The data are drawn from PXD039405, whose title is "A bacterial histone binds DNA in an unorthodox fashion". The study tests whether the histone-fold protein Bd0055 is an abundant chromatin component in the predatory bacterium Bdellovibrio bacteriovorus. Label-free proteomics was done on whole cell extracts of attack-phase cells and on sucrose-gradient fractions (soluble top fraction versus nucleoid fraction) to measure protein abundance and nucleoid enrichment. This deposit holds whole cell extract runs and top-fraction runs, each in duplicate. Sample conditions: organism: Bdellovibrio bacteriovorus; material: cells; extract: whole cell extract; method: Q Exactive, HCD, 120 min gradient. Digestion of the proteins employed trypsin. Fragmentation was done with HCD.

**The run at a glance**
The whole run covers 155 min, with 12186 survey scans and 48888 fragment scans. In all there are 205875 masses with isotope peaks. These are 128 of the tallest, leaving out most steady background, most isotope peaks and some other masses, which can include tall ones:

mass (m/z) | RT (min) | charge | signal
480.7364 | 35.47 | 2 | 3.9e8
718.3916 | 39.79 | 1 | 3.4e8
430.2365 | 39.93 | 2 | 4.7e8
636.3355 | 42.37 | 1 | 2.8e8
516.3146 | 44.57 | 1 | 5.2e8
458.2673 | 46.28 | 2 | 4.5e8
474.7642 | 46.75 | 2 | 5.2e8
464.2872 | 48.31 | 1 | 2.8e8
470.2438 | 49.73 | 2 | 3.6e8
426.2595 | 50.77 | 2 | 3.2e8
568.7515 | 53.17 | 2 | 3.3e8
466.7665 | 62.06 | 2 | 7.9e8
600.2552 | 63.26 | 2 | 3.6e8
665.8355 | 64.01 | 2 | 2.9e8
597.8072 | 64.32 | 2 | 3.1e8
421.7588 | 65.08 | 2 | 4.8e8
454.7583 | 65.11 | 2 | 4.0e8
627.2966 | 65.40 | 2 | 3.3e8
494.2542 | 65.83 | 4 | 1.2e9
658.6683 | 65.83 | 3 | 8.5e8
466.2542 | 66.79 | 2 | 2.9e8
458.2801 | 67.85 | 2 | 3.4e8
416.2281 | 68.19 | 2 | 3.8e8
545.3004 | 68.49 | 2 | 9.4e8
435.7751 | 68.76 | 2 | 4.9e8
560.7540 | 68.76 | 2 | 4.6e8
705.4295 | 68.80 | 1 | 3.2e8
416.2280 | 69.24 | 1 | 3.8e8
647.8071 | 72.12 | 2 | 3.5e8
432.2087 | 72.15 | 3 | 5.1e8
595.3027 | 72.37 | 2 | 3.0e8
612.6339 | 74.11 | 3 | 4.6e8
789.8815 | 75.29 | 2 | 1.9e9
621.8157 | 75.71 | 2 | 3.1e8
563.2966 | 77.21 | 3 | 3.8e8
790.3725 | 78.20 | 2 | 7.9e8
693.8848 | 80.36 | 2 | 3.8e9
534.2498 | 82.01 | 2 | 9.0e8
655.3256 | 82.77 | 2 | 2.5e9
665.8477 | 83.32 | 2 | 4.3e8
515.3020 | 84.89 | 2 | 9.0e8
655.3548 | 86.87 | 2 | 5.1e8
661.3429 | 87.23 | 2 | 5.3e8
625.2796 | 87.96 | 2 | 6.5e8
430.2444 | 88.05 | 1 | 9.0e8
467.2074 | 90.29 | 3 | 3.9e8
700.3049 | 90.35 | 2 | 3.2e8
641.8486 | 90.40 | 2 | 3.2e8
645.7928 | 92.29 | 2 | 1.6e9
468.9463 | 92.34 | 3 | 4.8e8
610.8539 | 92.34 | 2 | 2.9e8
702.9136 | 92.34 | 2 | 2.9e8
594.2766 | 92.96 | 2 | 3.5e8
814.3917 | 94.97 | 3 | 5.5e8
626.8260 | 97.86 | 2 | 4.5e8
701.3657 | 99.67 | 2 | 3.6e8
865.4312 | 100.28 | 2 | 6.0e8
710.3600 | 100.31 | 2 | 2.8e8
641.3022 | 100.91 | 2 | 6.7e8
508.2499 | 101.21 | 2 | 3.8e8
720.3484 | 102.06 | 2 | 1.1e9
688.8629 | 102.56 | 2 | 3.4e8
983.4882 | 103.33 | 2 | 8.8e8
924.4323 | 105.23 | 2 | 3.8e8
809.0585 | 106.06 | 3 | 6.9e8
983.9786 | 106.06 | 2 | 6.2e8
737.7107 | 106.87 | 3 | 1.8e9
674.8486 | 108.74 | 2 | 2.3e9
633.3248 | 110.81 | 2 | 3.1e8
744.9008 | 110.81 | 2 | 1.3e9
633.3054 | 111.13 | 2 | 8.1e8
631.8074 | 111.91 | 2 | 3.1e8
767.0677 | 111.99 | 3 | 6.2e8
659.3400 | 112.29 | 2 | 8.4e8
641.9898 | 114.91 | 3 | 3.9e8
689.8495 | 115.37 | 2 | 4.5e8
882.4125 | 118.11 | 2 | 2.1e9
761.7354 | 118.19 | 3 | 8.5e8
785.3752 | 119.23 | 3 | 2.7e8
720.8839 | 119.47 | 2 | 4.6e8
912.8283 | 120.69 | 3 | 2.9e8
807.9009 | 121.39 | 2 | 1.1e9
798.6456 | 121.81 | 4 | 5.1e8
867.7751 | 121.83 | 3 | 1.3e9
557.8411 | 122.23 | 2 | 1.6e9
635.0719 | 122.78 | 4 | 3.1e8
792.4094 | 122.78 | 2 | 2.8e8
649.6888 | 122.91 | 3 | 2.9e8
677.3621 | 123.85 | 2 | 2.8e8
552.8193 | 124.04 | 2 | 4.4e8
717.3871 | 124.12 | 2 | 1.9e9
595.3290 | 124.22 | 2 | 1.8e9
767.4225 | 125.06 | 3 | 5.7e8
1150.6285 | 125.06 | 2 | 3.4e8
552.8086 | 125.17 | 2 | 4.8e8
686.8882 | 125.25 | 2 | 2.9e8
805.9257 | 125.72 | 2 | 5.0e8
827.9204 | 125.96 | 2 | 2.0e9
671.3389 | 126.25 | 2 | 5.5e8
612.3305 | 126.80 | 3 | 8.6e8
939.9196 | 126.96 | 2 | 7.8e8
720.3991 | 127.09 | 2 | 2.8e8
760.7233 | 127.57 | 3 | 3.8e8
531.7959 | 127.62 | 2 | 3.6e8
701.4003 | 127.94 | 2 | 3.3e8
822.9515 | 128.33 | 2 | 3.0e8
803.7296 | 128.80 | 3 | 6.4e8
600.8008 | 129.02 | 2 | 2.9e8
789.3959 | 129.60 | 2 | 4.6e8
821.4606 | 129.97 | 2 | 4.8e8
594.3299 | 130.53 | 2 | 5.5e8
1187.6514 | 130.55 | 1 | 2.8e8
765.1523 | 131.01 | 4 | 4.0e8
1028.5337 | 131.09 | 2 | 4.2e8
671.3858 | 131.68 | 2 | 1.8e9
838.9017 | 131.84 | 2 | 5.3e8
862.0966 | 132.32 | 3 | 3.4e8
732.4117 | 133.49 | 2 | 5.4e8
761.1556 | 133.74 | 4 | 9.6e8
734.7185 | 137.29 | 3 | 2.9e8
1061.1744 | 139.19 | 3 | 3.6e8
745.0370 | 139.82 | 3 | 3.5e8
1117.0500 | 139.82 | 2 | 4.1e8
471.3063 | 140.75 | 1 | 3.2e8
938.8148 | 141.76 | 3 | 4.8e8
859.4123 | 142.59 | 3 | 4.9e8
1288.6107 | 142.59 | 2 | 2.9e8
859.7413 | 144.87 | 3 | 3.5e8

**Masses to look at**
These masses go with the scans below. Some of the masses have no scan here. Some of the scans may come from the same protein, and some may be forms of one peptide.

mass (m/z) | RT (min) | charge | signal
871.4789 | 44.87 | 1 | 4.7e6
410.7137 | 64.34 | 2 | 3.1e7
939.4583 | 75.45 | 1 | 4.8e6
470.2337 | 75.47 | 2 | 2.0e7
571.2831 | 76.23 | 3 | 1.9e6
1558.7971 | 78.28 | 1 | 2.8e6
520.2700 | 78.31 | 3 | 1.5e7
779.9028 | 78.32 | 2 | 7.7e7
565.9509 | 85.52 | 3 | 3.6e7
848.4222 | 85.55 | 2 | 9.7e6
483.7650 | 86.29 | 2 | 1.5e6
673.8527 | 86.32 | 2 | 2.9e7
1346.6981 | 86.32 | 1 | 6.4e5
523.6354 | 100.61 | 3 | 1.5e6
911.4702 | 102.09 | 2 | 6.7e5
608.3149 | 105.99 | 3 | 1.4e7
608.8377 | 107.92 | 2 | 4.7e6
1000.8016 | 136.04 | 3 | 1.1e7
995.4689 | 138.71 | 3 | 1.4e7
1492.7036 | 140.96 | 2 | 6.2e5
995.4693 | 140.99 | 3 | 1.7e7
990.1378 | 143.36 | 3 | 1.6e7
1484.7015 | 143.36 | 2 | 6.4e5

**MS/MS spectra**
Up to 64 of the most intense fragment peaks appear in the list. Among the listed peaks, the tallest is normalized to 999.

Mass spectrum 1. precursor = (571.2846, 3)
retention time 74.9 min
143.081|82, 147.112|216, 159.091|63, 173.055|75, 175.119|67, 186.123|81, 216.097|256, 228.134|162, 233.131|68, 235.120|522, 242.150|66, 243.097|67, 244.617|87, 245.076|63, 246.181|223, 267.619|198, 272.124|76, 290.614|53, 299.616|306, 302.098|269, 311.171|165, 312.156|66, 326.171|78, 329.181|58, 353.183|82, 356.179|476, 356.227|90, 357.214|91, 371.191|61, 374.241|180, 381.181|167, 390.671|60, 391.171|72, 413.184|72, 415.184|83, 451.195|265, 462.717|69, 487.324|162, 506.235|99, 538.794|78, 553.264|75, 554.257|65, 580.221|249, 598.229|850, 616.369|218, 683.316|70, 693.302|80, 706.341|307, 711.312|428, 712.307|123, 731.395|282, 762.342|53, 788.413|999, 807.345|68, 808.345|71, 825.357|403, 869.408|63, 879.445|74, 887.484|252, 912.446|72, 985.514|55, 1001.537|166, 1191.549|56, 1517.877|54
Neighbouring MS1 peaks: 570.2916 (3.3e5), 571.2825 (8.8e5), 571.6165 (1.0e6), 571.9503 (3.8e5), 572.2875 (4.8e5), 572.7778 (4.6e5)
Candidate peptides:
* HPSEM[Oxidation]LNVGDEIQVK (high)
Ion assignments:
143.081|82 ?, 147.112|216 y1, 159.091|63 ?, 173.055|75 int(GD), 175.119|67 ?, 186.123|81 ?, 216.097|256 ?, 228.134|162 int(LN), 233.131|68 ?, 235.120|522 b2, 242.150|66 int(IQ), 243.097|67 ?, 244.617|87 ?, 245.076|63 int(DE), 246.181|223 y2, 267.619|198 ?, 272.124|76 int(VGD), 290.614|53 b5-H2O^2, 299.616|306 b5^2, 302.098|269 int(GDE), 311.171|165 ?, 312.156|66 ?, 326.171|78 ?, 329.181|58 ?, 353.183|82 int(EIQ-H2O), 356.179|476 ?, 356.227|90 y3-H2O, 357.214|91 y3-NH3, 371.191|61 int(EIQ), 374.241|180 y3, 381.181|167 ?, 390.671|60 ?, 391.171|72 ?, 413.184|72 b7^2, 415.184|83 int(GDEI), 451.195|265 b4, 462.717|69 b8^2, 487.324|162 y4, 506.235|99 ?, 538.794|78 ?, 553.264|75 ?, 554.257|65 ?, 580.221|249 b5-H2O, 598.229|850 b5, 616.369|218 y5, 683.316|70 a6, 693.302|80 b6-H2O, 706.341|307 ?, 711.312|428 b6, 712.307|123 ?, 731.395|282 y6, 762.342|53 ?, 788.413|999 y7, 807.345|68 b7-H2O, 808.345|71 b7-H2O isotope, 825.357|403 b7, 869.408|63 ?, 879.445|74 ?, 887.484|252 y8, 912.446|72 ?, 985.514|55 ?, 1001.537|166 y9, 1191.549|56 ?, 1517.877|54 ?

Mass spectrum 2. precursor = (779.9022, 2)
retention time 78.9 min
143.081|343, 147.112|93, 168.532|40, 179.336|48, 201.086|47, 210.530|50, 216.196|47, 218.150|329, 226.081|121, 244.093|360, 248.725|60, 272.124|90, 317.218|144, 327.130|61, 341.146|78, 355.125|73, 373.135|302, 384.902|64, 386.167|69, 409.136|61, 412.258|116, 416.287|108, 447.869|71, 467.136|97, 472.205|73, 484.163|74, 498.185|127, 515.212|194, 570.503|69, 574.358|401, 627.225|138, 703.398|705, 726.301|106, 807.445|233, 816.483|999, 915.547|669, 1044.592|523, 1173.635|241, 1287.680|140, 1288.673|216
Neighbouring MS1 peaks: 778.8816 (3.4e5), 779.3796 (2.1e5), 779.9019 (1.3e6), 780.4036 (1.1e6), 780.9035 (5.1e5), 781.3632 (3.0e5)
Candidate peptides:
* AAENEEVIEGTVVAK (high)
Ion assignments:
143.081|343 b2, 147.112|93 y1, 168.532|40 ?, 179.336|48 ?, 201.086|47 int(AE), 210.530|50 ?, 216.196|47 ?, 218.150|329 y2, 226.081|121 int(EN-H2O), 244.093|360 int(EN), 248.725|60 ?, 272.124|90 b3, 317.218|144 y3, 327.130|61 ?, 341.146|78 ?, 355.125|73 int(ENE-H2O), 373.135|302 int(ENE), 384.902|64 ?, 386.167|69 b4, 409.136|61 ?, 412.258|116 ?, 416.287|108 y4, 447.869|71 ?, 467.136|97 ?, 472.205|73 int(NEEV), 484.163|74 ?, 498.185|127 b5-NH3, 515.212|194 b5, 570.503|69 ?, 574.358|401 y6, 627.225|138 b6-NH3, 703.398|705 y7, 726.301|106 b7-NH3, 807.445|233 ?, 816.483|999 y8, 915.547|669 y9, 1044.592|523 y10, 1173.635|241 y11, 1287.680|140 y12, 1288.673|216 y12 isotope

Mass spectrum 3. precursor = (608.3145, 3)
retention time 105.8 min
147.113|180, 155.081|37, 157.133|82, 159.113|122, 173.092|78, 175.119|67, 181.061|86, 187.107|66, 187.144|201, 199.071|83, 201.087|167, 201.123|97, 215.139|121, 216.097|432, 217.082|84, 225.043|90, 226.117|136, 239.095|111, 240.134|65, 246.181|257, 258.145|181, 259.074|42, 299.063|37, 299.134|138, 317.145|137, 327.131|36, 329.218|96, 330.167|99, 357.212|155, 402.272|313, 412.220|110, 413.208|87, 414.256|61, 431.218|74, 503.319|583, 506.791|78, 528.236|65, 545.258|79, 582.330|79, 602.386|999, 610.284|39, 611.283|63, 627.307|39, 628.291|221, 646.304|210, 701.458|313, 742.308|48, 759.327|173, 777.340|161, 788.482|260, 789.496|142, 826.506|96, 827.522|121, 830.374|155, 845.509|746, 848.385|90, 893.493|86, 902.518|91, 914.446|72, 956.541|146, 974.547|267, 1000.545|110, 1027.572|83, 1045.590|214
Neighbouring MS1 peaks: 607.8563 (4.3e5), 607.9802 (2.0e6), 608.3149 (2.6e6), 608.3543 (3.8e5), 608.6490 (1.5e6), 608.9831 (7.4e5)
Candidate peptides:
* SQTLDTMAEGSVVTGVVK selected as M+1 (high)
Ion assignments:
147.113|180 y1, 155.081|37 ?, 157.133|82 ?, 159.113|122 int(SV-CO), 173.092|78 int(AE-CO), 175.119|67 ?, 181.061|86 ?, 187.107|66 int(SV), 187.144|201 int(TL-CO), 199.071|83 b2-NH3, 201.087|167 int(AE), 201.123|97 int(VT), 215.139|121 int(TL), 216.097|432 b2, 217.082|84 int(DT), 225.043|90 ?, 226.117|136 ?, 239.095|111 ?, 240.134|65 int(VTG-H2O), 246.181|257 y2, 258.145|181 int(VTG), 259.074|42 ?, 299.063|37 ?, 299.134|138 b3-H2O, 317.145|137 b3, 327.131|36 ?, 329.218|96 ?, 330.167|99 int(TLD), 357.212|155 int(VVTG), 402.272|313 y4, 412.220|110 b4-H2O, 413.208|87 b4-NH3, 414.256|61 y9-H2O^2, 431.218|74 ?, 503.319|583 y5, 506.791|78 ?, 528.236|65 b5-NH3, 545.258|79 b5, 582.330|79 ?, 602.386|999 y6, 610.284|39 ?, 611.283|63 ?, 627.307|39 ?, 628.291|221 b6-H2O, 646.304|210 b6, 701.458|313 y7, 742.308|48 ?, 759.327|173 b7-H2O, 777.340|161 b7, 788.482|260 y8, 789.496|142 ?, 826.506|96 ?, 827.522|121 ?, 830.374|155 b8-H2O, 845.509|746 y9, 848.385|90 b8, 893.493|86 ?, 902.518|91 ?, 914.446|72 ?, 956.541|146 y10-H2O, 974.547|267 y10, 1000.545|110 ?, 1027.572|83 y11-H2O, 1045.590|214 y11

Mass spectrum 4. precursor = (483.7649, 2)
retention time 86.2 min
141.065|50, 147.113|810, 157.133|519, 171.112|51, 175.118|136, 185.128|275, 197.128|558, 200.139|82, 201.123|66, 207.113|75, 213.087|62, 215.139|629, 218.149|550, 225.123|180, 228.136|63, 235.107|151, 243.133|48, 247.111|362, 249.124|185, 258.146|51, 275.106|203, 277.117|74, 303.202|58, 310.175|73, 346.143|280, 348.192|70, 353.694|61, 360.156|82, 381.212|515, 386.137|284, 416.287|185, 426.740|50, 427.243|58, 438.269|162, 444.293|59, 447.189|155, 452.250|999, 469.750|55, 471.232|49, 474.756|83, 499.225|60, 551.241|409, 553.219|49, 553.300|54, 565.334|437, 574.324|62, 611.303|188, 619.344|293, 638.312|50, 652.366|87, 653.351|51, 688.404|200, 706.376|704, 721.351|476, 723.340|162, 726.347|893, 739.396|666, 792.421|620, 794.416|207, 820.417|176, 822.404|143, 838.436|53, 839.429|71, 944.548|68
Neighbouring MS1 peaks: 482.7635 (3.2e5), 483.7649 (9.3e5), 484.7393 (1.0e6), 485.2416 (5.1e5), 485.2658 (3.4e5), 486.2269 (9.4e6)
Candidate peptides:
* GGLSVDIGVK with a sodium ion in place of a proton (+21.982 Da) (unlocalised) (fairly high)
Ion assignments:
141.065|50 ?, 147.113|810 y1, 157.133|519 ?, 171.112|51 ?, 175.118|136 ?, 185.128|275 ?, 197.128|558 ?, 200.139|82 a3, 201.123|66 ?, 207.113|75 ?, 213.087|62 ?, 215.139|629 ?, 218.149|550 ?, 225.123|180 ?, 228.136|63 b3, 235.107|151 ?, 243.133|48 ?, 247.111|362 ?, 249.124|185 ?, 258.146|51 int(GLS), 275.106|203 ?, 277.117|74 ?, 303.202|58 y3, 310.175|73 ?, 346.143|280 ?, 348.192|70 ?, 353.694|61 ?, 360.156|82 ?, 381.212|515 ?, 386.137|284 ?, 416.287|185 y4, 426.740|50 y8^2, 427.243|58 ?, 438.269|162 ?, 444.293|59 ?, 447.189|155 ?, 452.250|999 ?, 469.750|55 ?, 471.232|49 ?, 474.756|83 precursor-H2O^2, 499.225|60 ?, 551.241|409 b6, 553.219|49 ?, 553.300|54 y5, 565.334|437 ?, 574.324|62 ?, 611.303|188 ?, 619.344|293 ?, 638.312|50 ?, 652.366|87 y6, 653.351|51 ?, 688.404|200 ?, 706.376|704 ?, 721.351|476 b8, 723.340|162 ?, 726.347|893 ?, 739.396|666 y7, 792.421|620 a9, 794.416|207 ?, 820.417|176 b9, 822.404|143 ?, 838.436|53 ?, 839.429|71 ?, 944.548|68 ?

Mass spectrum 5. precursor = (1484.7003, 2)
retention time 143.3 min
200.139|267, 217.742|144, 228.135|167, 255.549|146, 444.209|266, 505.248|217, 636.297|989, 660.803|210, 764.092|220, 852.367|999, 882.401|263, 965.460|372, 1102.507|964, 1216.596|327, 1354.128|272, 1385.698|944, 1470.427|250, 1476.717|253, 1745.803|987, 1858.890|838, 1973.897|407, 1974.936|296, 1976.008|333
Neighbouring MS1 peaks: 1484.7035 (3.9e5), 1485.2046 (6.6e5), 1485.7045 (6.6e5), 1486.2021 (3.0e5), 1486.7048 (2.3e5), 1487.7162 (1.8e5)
Candidate peptides:
* NITDYGAFIDLGGMDGLLHITDMSWGR (fairly high)
Ion assignments:
200.139|267 a2, 217.742|144 ?, 228.135|167 b2, 255.549|146 ?, 444.209|266 b4, 505.248|217 y4, 636.297|989 y5, 660.803|210 ?, 764.092|220 ?, 852.367|999 y7, 882.401|263 b8, 965.460|372 y8, 1102.507|964 y9, 1216.596|327 ?, 1354.128|272 ?, 1385.698|944 y12, 1470.427|250 ?, 1476.717|253 ?, 1745.803|987 y16, 1858.890|838 y17, 1973.897|407 y18, 1974.936|296 ?, 1976.008|333 ?

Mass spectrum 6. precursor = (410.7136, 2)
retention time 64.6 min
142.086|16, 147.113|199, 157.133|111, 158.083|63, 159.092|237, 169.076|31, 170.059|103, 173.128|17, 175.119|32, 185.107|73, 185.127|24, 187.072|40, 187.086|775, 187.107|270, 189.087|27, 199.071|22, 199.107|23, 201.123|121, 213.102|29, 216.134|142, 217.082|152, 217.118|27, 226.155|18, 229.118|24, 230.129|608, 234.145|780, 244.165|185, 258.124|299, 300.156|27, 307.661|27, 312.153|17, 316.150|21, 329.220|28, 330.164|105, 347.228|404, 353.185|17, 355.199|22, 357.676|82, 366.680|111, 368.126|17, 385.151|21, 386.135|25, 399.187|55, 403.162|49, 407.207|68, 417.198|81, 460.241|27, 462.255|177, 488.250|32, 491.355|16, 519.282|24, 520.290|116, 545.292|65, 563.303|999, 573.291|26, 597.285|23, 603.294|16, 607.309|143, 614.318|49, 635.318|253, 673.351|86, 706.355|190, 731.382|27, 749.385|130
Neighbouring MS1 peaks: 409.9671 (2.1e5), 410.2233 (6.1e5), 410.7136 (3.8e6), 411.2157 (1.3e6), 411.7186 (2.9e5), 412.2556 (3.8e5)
Candidate peptides:
* AWTDISK (high)
Ion assignments:
142.086|16 ?, 147.113|199 y1, 157.133|111 ?, 158.083|63 ?, 159.092|237 W immonium, 169.076|31 ?, 170.059|103 ?, 173.128|17 int(IS-CO), 175.119|32 ?, 185.107|73 ?, 185.127|24 ?, 187.072|40 ?, 187.086|775 ?, 187.107|270 ?, 189.087|27 int(TD-CO), 199.071|22 int(TD-H2O), 199.107|23 ?, 201.123|121 int(IS), 213.102|29 ?, 216.134|142 y2-H2O, 217.082|152 int(TD), 217.118|27 y2-NH3, 226.155|18 ?, 229.118|24 int(DI), 230.129|608 a2, 234.145|780 y2, 244.165|185 ?, 258.124|299 b2, 300.156|27 ?, 307.661|27 ?, 312.153|17 int(TDI-H2O), 316.150|21 int(DIS), 329.220|28 y3-H2O, 330.164|105 int(TDI), 347.228|404 y3, 353.185|17 ?, 355.199|22 ?, 357.676|82 ?, 366.680|111 y6-NH3^2, 368.126|17 ?, 385.151|21 int(WTD-H2O), 386.135|25 ?, 399.187|55 ?, 403.162|49 int(WTD), 407.207|68 ?, 417.198|81 int(TDIS), 460.241|27 ?, 462.255|177 y4, 488.250|32 ?, 491.355|16 ?, 519.282|24 ?, 520.290|116 ?, 545.292|65 y5-H2O, 563.303|999 y5, 573.291|26 ?, 597.285|23 ?, 603.294|16 ?, 607.309|143 ?, 614.318|49 ?, 635.318|253 ?, 673.351|86 ?, 706.355|190 ?, 731.382|27 ?, 749.385|130 y6
Probably co-isolated: LADIMTR (2+), giving y1 (175.12); b2 (185.13); b3 (300.16); y3 (407.21); y4 (520.29); y5 (635.32); y6 (706.36)

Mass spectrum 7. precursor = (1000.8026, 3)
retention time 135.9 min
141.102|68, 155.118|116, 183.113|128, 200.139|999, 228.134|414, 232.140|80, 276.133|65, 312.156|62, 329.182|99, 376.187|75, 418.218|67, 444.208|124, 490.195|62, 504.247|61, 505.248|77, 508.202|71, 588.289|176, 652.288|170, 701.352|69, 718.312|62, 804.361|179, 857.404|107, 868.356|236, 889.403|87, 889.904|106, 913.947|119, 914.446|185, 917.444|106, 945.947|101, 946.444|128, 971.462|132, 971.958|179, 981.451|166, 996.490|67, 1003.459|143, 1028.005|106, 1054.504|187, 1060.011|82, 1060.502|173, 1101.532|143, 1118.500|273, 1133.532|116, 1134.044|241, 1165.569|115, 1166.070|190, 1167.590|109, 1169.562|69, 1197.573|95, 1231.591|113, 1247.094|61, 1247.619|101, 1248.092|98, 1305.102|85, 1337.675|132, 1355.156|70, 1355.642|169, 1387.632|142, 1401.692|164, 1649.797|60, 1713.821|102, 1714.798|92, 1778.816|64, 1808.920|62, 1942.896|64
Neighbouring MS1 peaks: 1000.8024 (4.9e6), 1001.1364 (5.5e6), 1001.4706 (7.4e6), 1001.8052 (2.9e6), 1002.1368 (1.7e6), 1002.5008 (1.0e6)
Against scan 5, this peptide measures about 32.00 Da heavier. The peaks in common include scan 5's b2, b4 and y4.
Candidate peptides:
* NITDYGAFIDLGGM[Oxidation]DGLLHITDM[Oxidation]SWGR (high)
Ion assignments:
141.102|68 ?, 155.118|116 ?, 183.113|128 ?, 200.139|999 a2, 228.134|414 b2, 232.140|80 y2, 276.133|65 int(GAF), 312.156|62 b3-NH3, 329.182|99 b3, 376.187|75 int(FID), 418.218|67 y3, 444.208|124 b4, 490.195|62 ?, 504.247|61 ?, 505.248|77 y4, 508.202|71 ?, 588.289|176 y5-CH4SO, 652.288|170 y5, 701.352|69 y12^2, 718.312|62 b7-NH3, 804.361|179 y7-CH4SO, 857.404|107 y16-CH4SO^2, 868.356|236 y7, 889.403|87 y16^2, 889.904|106 y16^2 isotope, 913.947|119 y17-CH4SO^2, 914.446|185 y17-CH4SO^2 isotope, 917.444|106 y8-CH4SO, 945.947|101 y17^2, 946.444|128 y17^2 isotope, 971.462|132 y18-CH4SO^2, 971.958|179 y18-CH4SO^2 isotope, 981.451|166 y8, 996.490|67 ?, 1003.459|143 y18^2, 1028.005|106 y19-CH4SO^2, 1054.504|187 y9-CH4SO, 1060.011|82 y19^2, 1060.502|173 ?, 1101.532|143 y20-CH4SO^2, 1118.500|273 y9, 1133.532|116 y20^2, 1134.044|241 y20^2 isotope, 1165.569|115 y22-CH4SO^2, 1166.070|190 y22-CH4SO^2 isotope, 1167.590|109 y10-CH4SO, 1169.562|69 ?, 1197.573|95 y22^2, 1231.591|113 y10, 1247.094|61 ?, 1247.619|101 ?, 1248.092|98 ?, 1305.102|85 ?, 1337.675|132 ?, 1355.156|70 ?, 1355.642|169 ?, 1387.632|142 ?, 1401.692|164 y12, 1649.797|60 ?, 1713.821|102 ?, 1714.798|92 ?, 1778.816|64 ?, 1808.920|62 ?, 1942.896|64 ?

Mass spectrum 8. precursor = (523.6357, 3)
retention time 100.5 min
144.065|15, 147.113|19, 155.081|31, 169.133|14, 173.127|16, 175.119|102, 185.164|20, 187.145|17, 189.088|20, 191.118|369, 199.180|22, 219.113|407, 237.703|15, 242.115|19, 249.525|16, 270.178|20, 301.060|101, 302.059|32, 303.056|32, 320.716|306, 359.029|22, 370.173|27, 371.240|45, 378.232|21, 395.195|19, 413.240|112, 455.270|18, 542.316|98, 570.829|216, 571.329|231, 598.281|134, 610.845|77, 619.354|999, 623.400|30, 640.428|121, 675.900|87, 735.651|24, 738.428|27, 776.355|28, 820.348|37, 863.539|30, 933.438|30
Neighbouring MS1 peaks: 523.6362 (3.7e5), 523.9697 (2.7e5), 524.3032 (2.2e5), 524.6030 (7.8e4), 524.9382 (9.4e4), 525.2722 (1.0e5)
Candidate peptides:
* AFLPGSQIDLRPVR (high)
Ion assignments:
144.065|15 ?, 147.113|19 ?, 155.081|31 int(PG), 169.133|14 ?, 173.127|16 ?, 175.119|102 y1, 185.164|20 ?, 187.145|17 ?, 189.088|20 ?, 191.118|369 a2, 199.180|22 ?, 219.113|407 b2, 237.703|15 ?, 242.115|19 int(PGS), 249.525|16 ?, 270.178|20 ?, 301.060|101 ?, 302.059|32 ?, 303.056|32 ?, 320.716|306 y5^2, 359.029|22 ?, 370.173|27 int(PGSQ), 371.240|45 y3, 378.232|21 y6^2, 395.195|19 ?, 413.240|112 y11^3, 455.270|18 ?, 542.316|98 y9^2, 570.829|216 y10^2, 571.329|231 y10^2 isotope, 598.281|134 int(PGSQID), 610.845|77 y11-NH3^2, 619.354|999 y11^2, 623.400|30 y5-NH3, 640.428|121 y5, 675.900|87 y12^2, 735.651|24 ?, 738.428|27 y6-NH3, 776.355|28 ?, 820.348|37 ?, 863.539|30 ?, 933.438|30 ?

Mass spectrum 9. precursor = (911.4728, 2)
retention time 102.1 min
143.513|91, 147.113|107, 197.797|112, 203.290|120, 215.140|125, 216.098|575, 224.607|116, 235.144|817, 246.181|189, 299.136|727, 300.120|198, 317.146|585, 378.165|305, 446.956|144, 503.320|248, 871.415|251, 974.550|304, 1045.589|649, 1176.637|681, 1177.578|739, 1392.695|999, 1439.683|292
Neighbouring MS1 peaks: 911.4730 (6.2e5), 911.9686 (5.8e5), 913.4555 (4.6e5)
Candidate peptides:
* SQTLDTMAEGSVVTGVVK (fairly high)
Ion assignments:
143.513|91 ?, 147.113|107 y1, 197.797|112 ?, 203.290|120 ?, 215.140|125 int(TL), 216.098|575 b2, 224.607|116 ?, 235.144|817 ?, 246.181|189 y2, 299.136|727 b3-H2O, 300.120|198 b3-NH3, 317.146|585 b3, 378.165|305 ?, 446.956|144 ?, 503.320|248 y5, 871.415|251 ?, 974.550|304 y10, 1045.589|649 y11, 1176.637|681 y12, 1177.578|739 ?, 1392.695|999 y14, 1439.683|292 ?

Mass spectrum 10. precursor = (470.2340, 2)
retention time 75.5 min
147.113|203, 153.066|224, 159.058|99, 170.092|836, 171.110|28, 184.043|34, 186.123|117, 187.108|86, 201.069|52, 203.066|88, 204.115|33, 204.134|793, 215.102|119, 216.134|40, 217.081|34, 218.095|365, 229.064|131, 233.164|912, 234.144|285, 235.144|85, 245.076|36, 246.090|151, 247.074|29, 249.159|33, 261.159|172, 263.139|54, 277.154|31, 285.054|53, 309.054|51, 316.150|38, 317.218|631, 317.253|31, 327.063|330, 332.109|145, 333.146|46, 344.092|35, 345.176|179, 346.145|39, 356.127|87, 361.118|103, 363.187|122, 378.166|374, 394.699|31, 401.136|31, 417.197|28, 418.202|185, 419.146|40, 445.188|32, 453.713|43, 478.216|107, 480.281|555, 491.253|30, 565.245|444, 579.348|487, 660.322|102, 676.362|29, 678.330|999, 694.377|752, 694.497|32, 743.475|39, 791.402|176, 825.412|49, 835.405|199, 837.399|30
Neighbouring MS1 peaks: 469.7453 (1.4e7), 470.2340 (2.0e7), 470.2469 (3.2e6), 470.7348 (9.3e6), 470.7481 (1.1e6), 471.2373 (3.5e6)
Candidate peptides:
* NMDVYLGK (high)
Ion assignments:
147.113|203 y1, 153.066|224 ?, 159.058|99 ?, 170.092|836 ?, 171.110|28 ?, 184.043|34 ?, 186.123|117 y2-H2O, 187.108|86 y2-NH3, 201.069|52 ?, 203.066|88 ?, 204.115|33 ?, 204.134|793 y2, 215.102|119 ?, 216.134|40 ?, 217.081|34 ?, 218.095|365 a2, 229.064|131 b2-NH3, 233.164|912 ?, 234.144|285 ?, 235.144|85 ?, 245.076|36 ?, 246.090|151 b2, 247.074|29 ?, 249.159|33 ?, 261.159|172 ?, 263.139|54 ?, 277.154|31 ?, 285.054|53 ?, 309.054|51 ?, 316.150|38 ?, 317.218|631 y3, 317.253|31 ?, 327.063|330 ?, 332.109|145 ?, 333.146|46 ?, 344.092|35 b3-NH3, 345.176|179 ?, 346.145|39 int(MDV), 356.127|87 ?, 361.118|103 b3, 363.187|122 ?, 378.166|374 int(DVY), 394.699|31 ?, 401.136|31 ?, 417.197|28 ?, 418.202|185 ?, 419.146|40 ?, 445.188|32 ?, 453.713|43 ?, 478.216|107 ?, 480.281|555 y4, 491.253|30 ?, 565.245|444 ?, 579.348|487 y5, 660.322|102 ?, 676.362|29 y6-H2O, 678.330|999 ?, 694.377|752 y6, 694.497|32 ?, 743.475|39 ?, 791.402|176 ?, 825.412|49 y7, 835.405|199 ?, 837.399|30 ?
Probably co-isolated: FLLSDESK (2+), giving y2 (234.14); b2 (261.16); y3 (363.19); y4 (478.22); y5 (565.25); y6 (678.33)

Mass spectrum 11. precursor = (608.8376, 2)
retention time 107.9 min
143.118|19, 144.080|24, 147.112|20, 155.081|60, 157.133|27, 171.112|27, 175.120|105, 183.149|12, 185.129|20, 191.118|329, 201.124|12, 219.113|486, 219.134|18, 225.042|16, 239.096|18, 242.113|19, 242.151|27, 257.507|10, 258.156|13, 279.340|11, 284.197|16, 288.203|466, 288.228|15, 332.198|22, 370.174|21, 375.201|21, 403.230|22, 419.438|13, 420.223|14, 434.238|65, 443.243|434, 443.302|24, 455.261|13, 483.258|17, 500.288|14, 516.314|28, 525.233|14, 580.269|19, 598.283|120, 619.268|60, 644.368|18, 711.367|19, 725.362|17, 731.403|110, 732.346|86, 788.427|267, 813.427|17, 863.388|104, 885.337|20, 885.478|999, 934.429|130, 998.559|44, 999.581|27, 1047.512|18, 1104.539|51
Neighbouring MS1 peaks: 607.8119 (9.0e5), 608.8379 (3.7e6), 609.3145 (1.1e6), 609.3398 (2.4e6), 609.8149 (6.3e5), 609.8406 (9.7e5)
Against scan 8, the neutral mass is about 352.22 Da lighter. The peaks in common include that scan's b2 and y1. Shifted by that mass, divided by the ion's charge: scan 8's y5 to 288.20 (y2 here), y11^2 to 443.24 (y8^2 here).
Candidate peptides:
* AFLPGSQIDLR (high)
Ion assignments:
143.118|19 ?, 144.080|24 ?, 147.112|20 ?, 155.081|60 int(PG), 157.133|27 ?, 171.112|27 ?, 175.120|105 y1, 183.149|12 ?, 185.129|20 ?, 191.118|329 a2, 201.124|12 ?, 219.113|486 b2, 219.134|18 ?, 225.042|16 ?, 239.096|18 ?, 242.113|19 int(PGS), 242.151|27 int(QI), 257.507|10 ?, 258.156|13 ?, 279.340|11 ?, 284.197|16 ?, 288.203|466 y2, 288.228|15 ?, 332.198|22 b3, 370.174|21 int(PGSQ), 375.201|21 ?, 403.230|22 y3, 419.438|13 ?, 420.223|14 ?, 434.238|65 y8-H2O^2, 443.243|434 y8^2, 443.302|24 ?, 455.261|13 ?, 483.258|17 int(PGSQI), 500.288|14 ?, 516.314|28 y4, 525.233|14 ?, 580.269|19 ?, 598.283|120 int(PGSQID), 619.268|60 ?, 644.368|18 y5, 711.367|19 ?, 725.362|17 ?, 731.403|110 y6, 732.346|86 ?, 788.427|267 y7, 813.427|17 ?, 863.388|104 ?, 885.337|20 ?, 885.478|999 y8, 934.429|130 ?, 998.559|44 y9, 999.581|27 ?, 1047.512|18 ?, 1104.539|51 ?

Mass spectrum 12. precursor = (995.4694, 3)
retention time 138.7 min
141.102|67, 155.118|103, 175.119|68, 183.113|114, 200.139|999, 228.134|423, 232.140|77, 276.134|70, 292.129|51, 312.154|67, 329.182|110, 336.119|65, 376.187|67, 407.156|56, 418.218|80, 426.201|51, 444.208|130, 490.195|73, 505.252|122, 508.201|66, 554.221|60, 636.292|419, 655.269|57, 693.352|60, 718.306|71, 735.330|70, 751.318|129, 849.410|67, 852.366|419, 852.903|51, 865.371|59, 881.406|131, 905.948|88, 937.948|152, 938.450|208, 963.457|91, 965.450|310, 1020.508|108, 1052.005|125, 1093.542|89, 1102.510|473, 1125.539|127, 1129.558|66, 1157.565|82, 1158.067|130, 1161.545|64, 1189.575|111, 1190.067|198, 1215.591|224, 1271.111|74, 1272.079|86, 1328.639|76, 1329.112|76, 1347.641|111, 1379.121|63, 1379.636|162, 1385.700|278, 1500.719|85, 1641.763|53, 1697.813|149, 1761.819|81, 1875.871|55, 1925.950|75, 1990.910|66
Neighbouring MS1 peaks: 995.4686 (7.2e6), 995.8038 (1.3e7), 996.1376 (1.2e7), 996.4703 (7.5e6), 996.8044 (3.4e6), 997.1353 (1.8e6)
Compared with scan 7, the neutral mass is about 16.00 Da lighter. The peaks in common include scan 7's b2, b3, b4, y2, y3 and y4. Shifted by that mass: scan 7's y5 to 636.29, y7 to 852.37, y8 to 965.45, y9 to 1102.51, y10 to 1215.59.
Candidate peptides:
* NITDYGAFIDLGGM[Oxidation]DGLLHITDMSWGR (high)
Ion assignments:
141.102|67 ?, 155.118|103 ?, 175.119|68 y1, 183.113|114 ?, 200.139|999 a2, 228.134|423 b2, 232.140|77 y2, 276.134|70 int(GAF), 292.129|51 int(YGA), 312.154|67 b3-NH3, 329.182|110 b3, 336.119|65 int(DYG), 376.187|67 int(FID), 407.156|56 int(DYGA), 418.218|80 y3, 426.201|51 b4-H2O, 444.208|130 b4, 490.195|73 ?, 505.252|122 y4, 508.201|66 ?, 554.221|60 ?, 636.292|419 y5, 655.269|57 ?, 693.352|60 y12^2, 718.306|71 b7-NH3, 735.330|70 b7, 751.318|129 y6, 849.410|67 y16-CH4SO^2, 852.366|419 y7, 852.903|51 y15^2, 865.371|59 b8-NH3, 881.406|131 y16^2, 905.948|88 y17-CH4SO^2, 937.948|152 y17^2, 938.450|208 y17^2 isotope, 963.457|91 ?, 965.450|310 y8, 1020.508|108 ?, 1052.005|125 y19^2, 1093.542|89 y20-CH4SO^2, 1102.510|473 y9, 1125.539|127 y20^2, 1129.558|66 ?, 1157.565|82 y22-CH4SO^2, 1158.067|130 y22-CH4SO^2 isotope, 1161.545|64 ?, 1189.575|111 y22^2, 1190.067|198 y22^2 isotope, 1215.591|224 y10, 1271.111|74 y23^2, 1272.079|86 ?, 1328.639|76 ?, 1329.112|76 ?, 1347.641|111 ?, 1379.121|63 ?, 1379.636|162 ?, 1385.700|278 y12, 1500.719|85 y13, 1641.763|53 ?, 1697.813|149 y16-CH4SO, 1761.819|81 y16, 1875.871|55 ?, 1925.950|75 ?, 1990.910|66 ?

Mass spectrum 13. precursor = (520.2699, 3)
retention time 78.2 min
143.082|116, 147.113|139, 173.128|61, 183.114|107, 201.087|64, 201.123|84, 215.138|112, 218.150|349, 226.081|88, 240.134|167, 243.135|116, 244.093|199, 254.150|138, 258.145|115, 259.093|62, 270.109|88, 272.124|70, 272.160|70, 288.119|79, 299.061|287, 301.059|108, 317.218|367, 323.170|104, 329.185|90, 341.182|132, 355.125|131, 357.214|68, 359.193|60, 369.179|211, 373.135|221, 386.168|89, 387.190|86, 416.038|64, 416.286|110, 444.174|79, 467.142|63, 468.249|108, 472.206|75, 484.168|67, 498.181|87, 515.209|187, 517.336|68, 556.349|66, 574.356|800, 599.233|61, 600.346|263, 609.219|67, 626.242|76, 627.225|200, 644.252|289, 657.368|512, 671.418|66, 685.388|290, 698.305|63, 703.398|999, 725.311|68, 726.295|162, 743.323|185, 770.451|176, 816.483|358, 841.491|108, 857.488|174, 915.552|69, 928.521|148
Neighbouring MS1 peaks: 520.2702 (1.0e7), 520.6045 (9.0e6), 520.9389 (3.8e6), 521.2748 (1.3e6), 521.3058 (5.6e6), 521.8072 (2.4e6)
Same neutral mass as scan 2, in a different charge state. Recurring here: scan 2's y1, y2, y3, y4, y6, y7, y8 and y9.
Candidate peptides:
* AAENEEVIEGTVVAK (high)
Ion assignments:
143.082|116 b2, 147.113|139 y1, 173.128|61 ?, 183.114|107 ?, 201.087|64 int(AE), 201.123|84 y2-NH3, 215.138|112 int(IE-CO), 218.150|349 y2, 226.081|88 int(EN-H2O), 240.134|167 int(GTV-H2O), 243.135|116 int(IE), 244.093|199 int(EN), 254.150|138 ?, 258.145|115 int(GTV), 259.093|62 int(EE), 270.109|88 int(EGT-H2O), 272.124|70 b3, 272.160|70 ?, 288.119|79 int(EGT), 299.061|287 ?, 301.059|108 ?, 317.218|367 y3, 323.170|104 ?, 329.185|90 ?, 341.182|132 ?, 355.125|131 int(ENE-H2O), 357.214|68 int(GTVV), 359.193|60 ?, 369.179|211 ?, 373.135|221 int(ENE), 386.168|89 b4, 387.190|86 int(EGTV), 416.038|64 ?, 416.286|110 y4, 444.174|79 int(AENE), 467.142|63 ?, 468.249|108 ?, 472.206|75 int(NEEV), 484.168|67 ?, 498.181|87 b5-NH3, 515.209|187 b5, 517.336|68 y5, 556.349|66 y6-H2O, 574.356|800 y6, 599.233|61 ?, 600.346|263 ?, 609.219|67 ?, 626.242|76 b6-H2O, 627.225|200 b6-NH3, 644.252|289 b6, 657.368|512 ?, 671.418|66 ?, 685.388|290 y7-H2O, 698.305|63 ?, 703.398|999 y7, 725.311|68 b7-H2O, 726.295|162 b7-NH3, 743.323|185 b7, 770.451|176 ?, 816.483|358 y8, 841.491|108 ?, 857.488|174 ?, 915.552|69 y9, 928.521|148 ?

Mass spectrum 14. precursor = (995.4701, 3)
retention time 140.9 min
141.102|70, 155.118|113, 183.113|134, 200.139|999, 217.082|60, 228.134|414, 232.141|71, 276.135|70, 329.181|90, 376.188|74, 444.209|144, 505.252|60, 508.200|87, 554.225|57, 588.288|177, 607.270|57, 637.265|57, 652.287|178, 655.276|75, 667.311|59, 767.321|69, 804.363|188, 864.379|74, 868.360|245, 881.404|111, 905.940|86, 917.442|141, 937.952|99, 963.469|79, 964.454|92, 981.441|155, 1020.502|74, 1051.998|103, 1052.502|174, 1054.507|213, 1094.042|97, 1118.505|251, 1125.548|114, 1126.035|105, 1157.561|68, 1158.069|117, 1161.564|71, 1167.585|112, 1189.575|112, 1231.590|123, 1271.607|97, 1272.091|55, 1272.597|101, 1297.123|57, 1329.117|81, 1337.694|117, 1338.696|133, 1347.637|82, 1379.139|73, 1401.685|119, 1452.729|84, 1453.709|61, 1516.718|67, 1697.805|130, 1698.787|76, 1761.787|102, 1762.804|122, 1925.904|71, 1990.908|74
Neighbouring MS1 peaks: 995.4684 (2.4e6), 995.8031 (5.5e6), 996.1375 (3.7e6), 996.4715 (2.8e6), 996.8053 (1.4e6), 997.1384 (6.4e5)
Same precursor as scan 12, but 2 min later. A modification may sit on another residue here, which would move the fragments between the two sites. The peaks in common include scan 12's y2, y4, y16, y16^2, y17^2, y19^2, y20^2 and y22^2.
Candidate peptides:
* NITDYGAFIDLGGMDGLLHITDM[Oxidation]SWGR (high)
Ion assignments:
141.102|70 ?, 155.118|113 ?, 183.113|134 ?, 200.139|999 a2, 217.082|60 int(TD), 228.134|414 b2, 232.141|71 y2, 276.135|70 int(GAF), 329.181|90 b3, 376.188|74 int(FID), 444.209|144 b4, 505.252|60 y4, 508.200|87 ?, 554.225|57 ?, 588.288|177 y5-CH4SO, 607.270|57 b5, 637.265|57 ?, 652.287|178 y5, 655.276|75 ?, 667.311|59 ?, 767.321|69 y6, 804.363|188 y7-CH4SO, 864.379|74 b8-H2O, 868.360|245 y7, 881.404|111 y16^2, 905.940|86 ?, 917.442|141 y8-CH4SO, 937.952|99 y17^2, 963.469|79 ?, 964.454|92 ?, 981.441|155 y8, 1020.502|74 ?, 1051.998|103 y19^2, 1052.502|174 y19^2 isotope, 1054.507|213 y9-CH4SO, 1094.042|97 ?, 1118.505|251 y9, 1125.548|114 y20^2, 1126.035|105 ?, 1157.561|68 y22-CH4SO^2, 1158.069|117 b22-H2O^2, 1161.564|71 ?, 1167.585|112 y10-CH4SO, 1189.575|112 y22^2, 1231.590|123 y10, 1271.607|97 ?, 1272.091|55 ?, 1272.597|101 ?, 1297.123|57 ?, 1329.117|81 ?, 1337.694|117 y12-CH4SO, 1338.696|133 y12-CH4SO isotope, 1347.637|82 ?, 1379.139|73 y25^2, 1401.685|119 y12, 1452.729|84 y13-CH4SO, 1453.709|61 ?, 1516.718|67 y13, 1697.805|130 y16-CH4SO, 1698.787|76 ?, 1761.787|102 y16, 1762.804|122 y16 isotope, 1925.904|71 ?, 1990.908|74 ?

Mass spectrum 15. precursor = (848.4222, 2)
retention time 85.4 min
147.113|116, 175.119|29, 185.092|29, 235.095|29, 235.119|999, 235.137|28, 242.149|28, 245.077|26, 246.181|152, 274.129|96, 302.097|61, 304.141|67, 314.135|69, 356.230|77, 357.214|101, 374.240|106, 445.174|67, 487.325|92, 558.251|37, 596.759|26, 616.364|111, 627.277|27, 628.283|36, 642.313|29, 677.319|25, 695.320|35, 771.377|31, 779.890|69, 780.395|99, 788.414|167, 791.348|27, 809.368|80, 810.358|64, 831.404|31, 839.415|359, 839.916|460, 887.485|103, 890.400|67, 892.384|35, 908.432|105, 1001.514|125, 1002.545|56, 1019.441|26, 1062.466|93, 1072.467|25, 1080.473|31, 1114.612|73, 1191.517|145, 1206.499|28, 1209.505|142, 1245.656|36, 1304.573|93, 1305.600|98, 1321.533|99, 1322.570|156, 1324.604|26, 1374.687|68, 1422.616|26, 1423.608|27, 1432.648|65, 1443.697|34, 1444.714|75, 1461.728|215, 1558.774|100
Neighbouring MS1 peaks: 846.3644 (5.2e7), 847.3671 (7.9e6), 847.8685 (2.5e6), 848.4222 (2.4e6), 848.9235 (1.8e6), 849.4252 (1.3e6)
Compared with scan 1, this peptide measures about 16.00 Da lighter. Shared peaks include that scan's y1, y2, y3, y4, y5, y7, y8 and y9. Moved by the same mass: that scan's b6 to 695.32, b7 to 809.37.
Candidate peptides:
* HPSEMLNVGDEIQVK (high)
Ion assignments:
147.113|116 y1, 175.119|29 ?, 185.092|29 int(PS), 235.095|29 ?, 235.119|999 b2, 235.137|28 ?, 242.149|28 int(IQ), 245.077|26 int(DE), 246.181|152 y2, 274.129|96 ?, 302.097|61 int(GDE), 304.141|67 b3-H2O, 314.135|69 int(PSE), 356.230|77 y3-H2O, 357.214|101 y3-NH3, 374.240|106 y3, 445.174|67 int(PSEM), 487.325|92 y4, 558.251|37 ?, 596.759|26 b11-NH3^2, 616.364|111 y5, 627.277|27 ?, 628.283|36 ?, 642.313|29 ?, 677.319|25 b6-H2O, 695.320|35 b6, 771.377|31 y7-NH3, 779.890|69 y14^2, 780.395|99 y14^2 isotope, 788.414|167 y7, 791.348|27 b7-H2O, 809.368|80 b7, 810.358|64 ?, 831.404|31 ?, 839.415|359 precursor-H2O^2, 839.916|460 precursor-NH3^2, 887.485|103 y8, 890.400|67 ?, 892.384|35 ?, 908.432|105 b8, 1001.514|125 y9, 1002.545|56 ?, 1019.441|26 ?, 1062.466|93 b10-H2O, 1072.467|25 ?, 1080.473|31 b10, 1114.612|73 y10, 1191.517|145 b11-H2O, 1206.499|28 ?, 1209.505|142 b11, 1245.656|36 y11, 1304.573|93 b12-H2O, 1305.600|98 b12-NH3, 1321.533|99 ?, 1322.570|156 ?, 1324.604|26 ?, 1374.687|68 y12, 1422.616|26 ?, 1423.608|27 ?, 1432.648|65 b13-H2O, 1443.697|34 y13-H2O, 1444.714|75 y13-NH3, 1461.728|215 y13, 1558.774|100 y14

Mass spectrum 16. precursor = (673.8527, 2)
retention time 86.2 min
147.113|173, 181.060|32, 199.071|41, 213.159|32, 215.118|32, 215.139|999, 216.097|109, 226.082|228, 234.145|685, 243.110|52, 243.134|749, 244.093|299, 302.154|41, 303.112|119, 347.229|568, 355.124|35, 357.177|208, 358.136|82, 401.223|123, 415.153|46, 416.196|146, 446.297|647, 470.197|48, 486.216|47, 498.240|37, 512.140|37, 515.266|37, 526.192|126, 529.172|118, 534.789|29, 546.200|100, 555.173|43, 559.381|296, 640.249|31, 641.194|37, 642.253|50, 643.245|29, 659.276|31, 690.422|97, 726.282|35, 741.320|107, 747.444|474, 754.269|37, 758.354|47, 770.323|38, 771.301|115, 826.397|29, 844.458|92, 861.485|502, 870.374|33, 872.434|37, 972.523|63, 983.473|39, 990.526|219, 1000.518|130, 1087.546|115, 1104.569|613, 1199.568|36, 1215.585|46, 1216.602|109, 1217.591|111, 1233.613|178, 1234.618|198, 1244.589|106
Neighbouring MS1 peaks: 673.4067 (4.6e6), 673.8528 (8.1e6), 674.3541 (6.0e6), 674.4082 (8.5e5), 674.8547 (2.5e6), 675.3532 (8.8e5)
Candidate peptides:
* IENENGMIVLSK (high)
Ion assignments:
147.113|173 y1, 181.060|32 ?, 199.071|41 ?, 213.159|32 int(IV), 215.118|32 ?, 215.139|999 a2, 216.097|109 int(EN-CO), 226.082|228 int(EN-H2O), 234.145|685 y2, 243.110|52 ?, 243.134|749 b2, 244.093|299 int(EN), 302.154|41 int(GMI), 303.112|119 int(NGM), 347.229|568 y3, 355.124|35 ?, 357.177|208 b3, 358.136|82 int(NEN), 401.223|123 int(GMIV), 415.153|46 ?, 416.196|146 int(NGMI), 446.297|647 y4, 470.197|48 ?, 486.216|47 b4, 498.240|37 ?, 512.140|37 ?, 515.266|37 ?, 526.192|126 ?, 529.172|118 ?, 534.789|29 ?, 546.200|100 ?, 555.173|43 ?, 559.381|296 y5, 640.249|31 ?, 641.194|37 ?, 642.253|50 ?, 643.245|29 ?, 659.276|31 ?, 690.422|97 y6, 726.282|35 ?, 741.320|107 ?, 747.444|474 y7, 754.269|37 ?, 758.354|47 ?, 770.323|38 ?, 771.301|115 b7-NH3, 826.397|29 ?, 844.458|92 y8-NH3, 861.485|502 y8, 870.374|33 ?, 872.434|37 ?, 972.523|63 y9-H2O, 983.473|39 ?, 990.526|219 y9, 1000.518|130 ?, 1087.546|115 y10-NH3, 1104.569|613 y10, 1199.568|36 ?, 1215.585|46 ?, 1216.602|109 ?, 1217.591|111 ?, 1233.613|178 y11, 1234.618|198 y11 isotope, 1244.589|106 ?

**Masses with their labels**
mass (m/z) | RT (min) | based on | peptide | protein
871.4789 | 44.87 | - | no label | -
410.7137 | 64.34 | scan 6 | AWTDISK | rpsA
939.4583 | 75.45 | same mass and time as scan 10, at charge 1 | NMDVYLGK | rpsA
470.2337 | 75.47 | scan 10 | NMDVYLGK | rpsA
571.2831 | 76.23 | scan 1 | HPSEM[Oxidation]LNVGDEIQVK | rpsA
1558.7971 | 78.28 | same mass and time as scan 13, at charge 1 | AAENEEVIEGTVVAK | rpsA
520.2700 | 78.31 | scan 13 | AAENEEVIEGTVVAK | rpsA
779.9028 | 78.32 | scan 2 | AAENEEVIEGTVVAK | rpsA
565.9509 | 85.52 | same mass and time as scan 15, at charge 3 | HPSEMLNVGDEIQVK | rpsA
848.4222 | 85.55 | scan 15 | HPSEMLNVGDEIQVK | rpsA
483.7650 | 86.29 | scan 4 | GGLSVDIGVK and a sodium ion in place of a proton (+21.982 Da), position not fixed by the fragments | rpsA
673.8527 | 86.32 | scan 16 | IENENGMIVLSK | rpsA
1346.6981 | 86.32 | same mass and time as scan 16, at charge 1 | IENENGMIVLSK | rpsA
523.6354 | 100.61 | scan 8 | AFLPGSQIDLRPVR | rpsA
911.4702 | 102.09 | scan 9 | SQTLDTMAEGSVVTGVVK | rpsA
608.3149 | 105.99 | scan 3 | SQTLDTMAEGSVVTGVVK selected as M+1 | rpsA
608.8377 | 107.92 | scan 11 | AFLPGSQIDLR | rpsA
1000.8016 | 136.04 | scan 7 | NITDYGAFIDLGGM[Oxidation]DGLLHITDM[Oxidation]SWGR | rpsA
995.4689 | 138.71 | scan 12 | NITDYGAFIDLGGM[Oxidation]DGLLHITDMSWGR | rpsA
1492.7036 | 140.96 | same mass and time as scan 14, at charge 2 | NITDYGAFIDLGGMDGLLHITDM[Oxidation]SWGR | rpsA
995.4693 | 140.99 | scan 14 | NITDYGAFIDLGGMDGLLHITDM[Oxidation]SWGR | rpsA
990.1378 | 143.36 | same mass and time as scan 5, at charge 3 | NITDYGAFIDLGGMDGLLHITDMSWGR | rpsA
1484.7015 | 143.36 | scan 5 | NITDYGAFIDLGGMDGLLHITDMSWGR | rpsA

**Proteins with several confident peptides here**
- Scans 1, 2, 3, 4, 5, 6, 7, 8, 9, 10, 11, 12, 13, 14, 15 and 16: 10 peptides of Small ribosomal subunit protein bS1 (rpsA, Q6MP05). These scans cover residues 109-120, 128-149, 152-183, 216-260 and 263-277 of its 595 residues.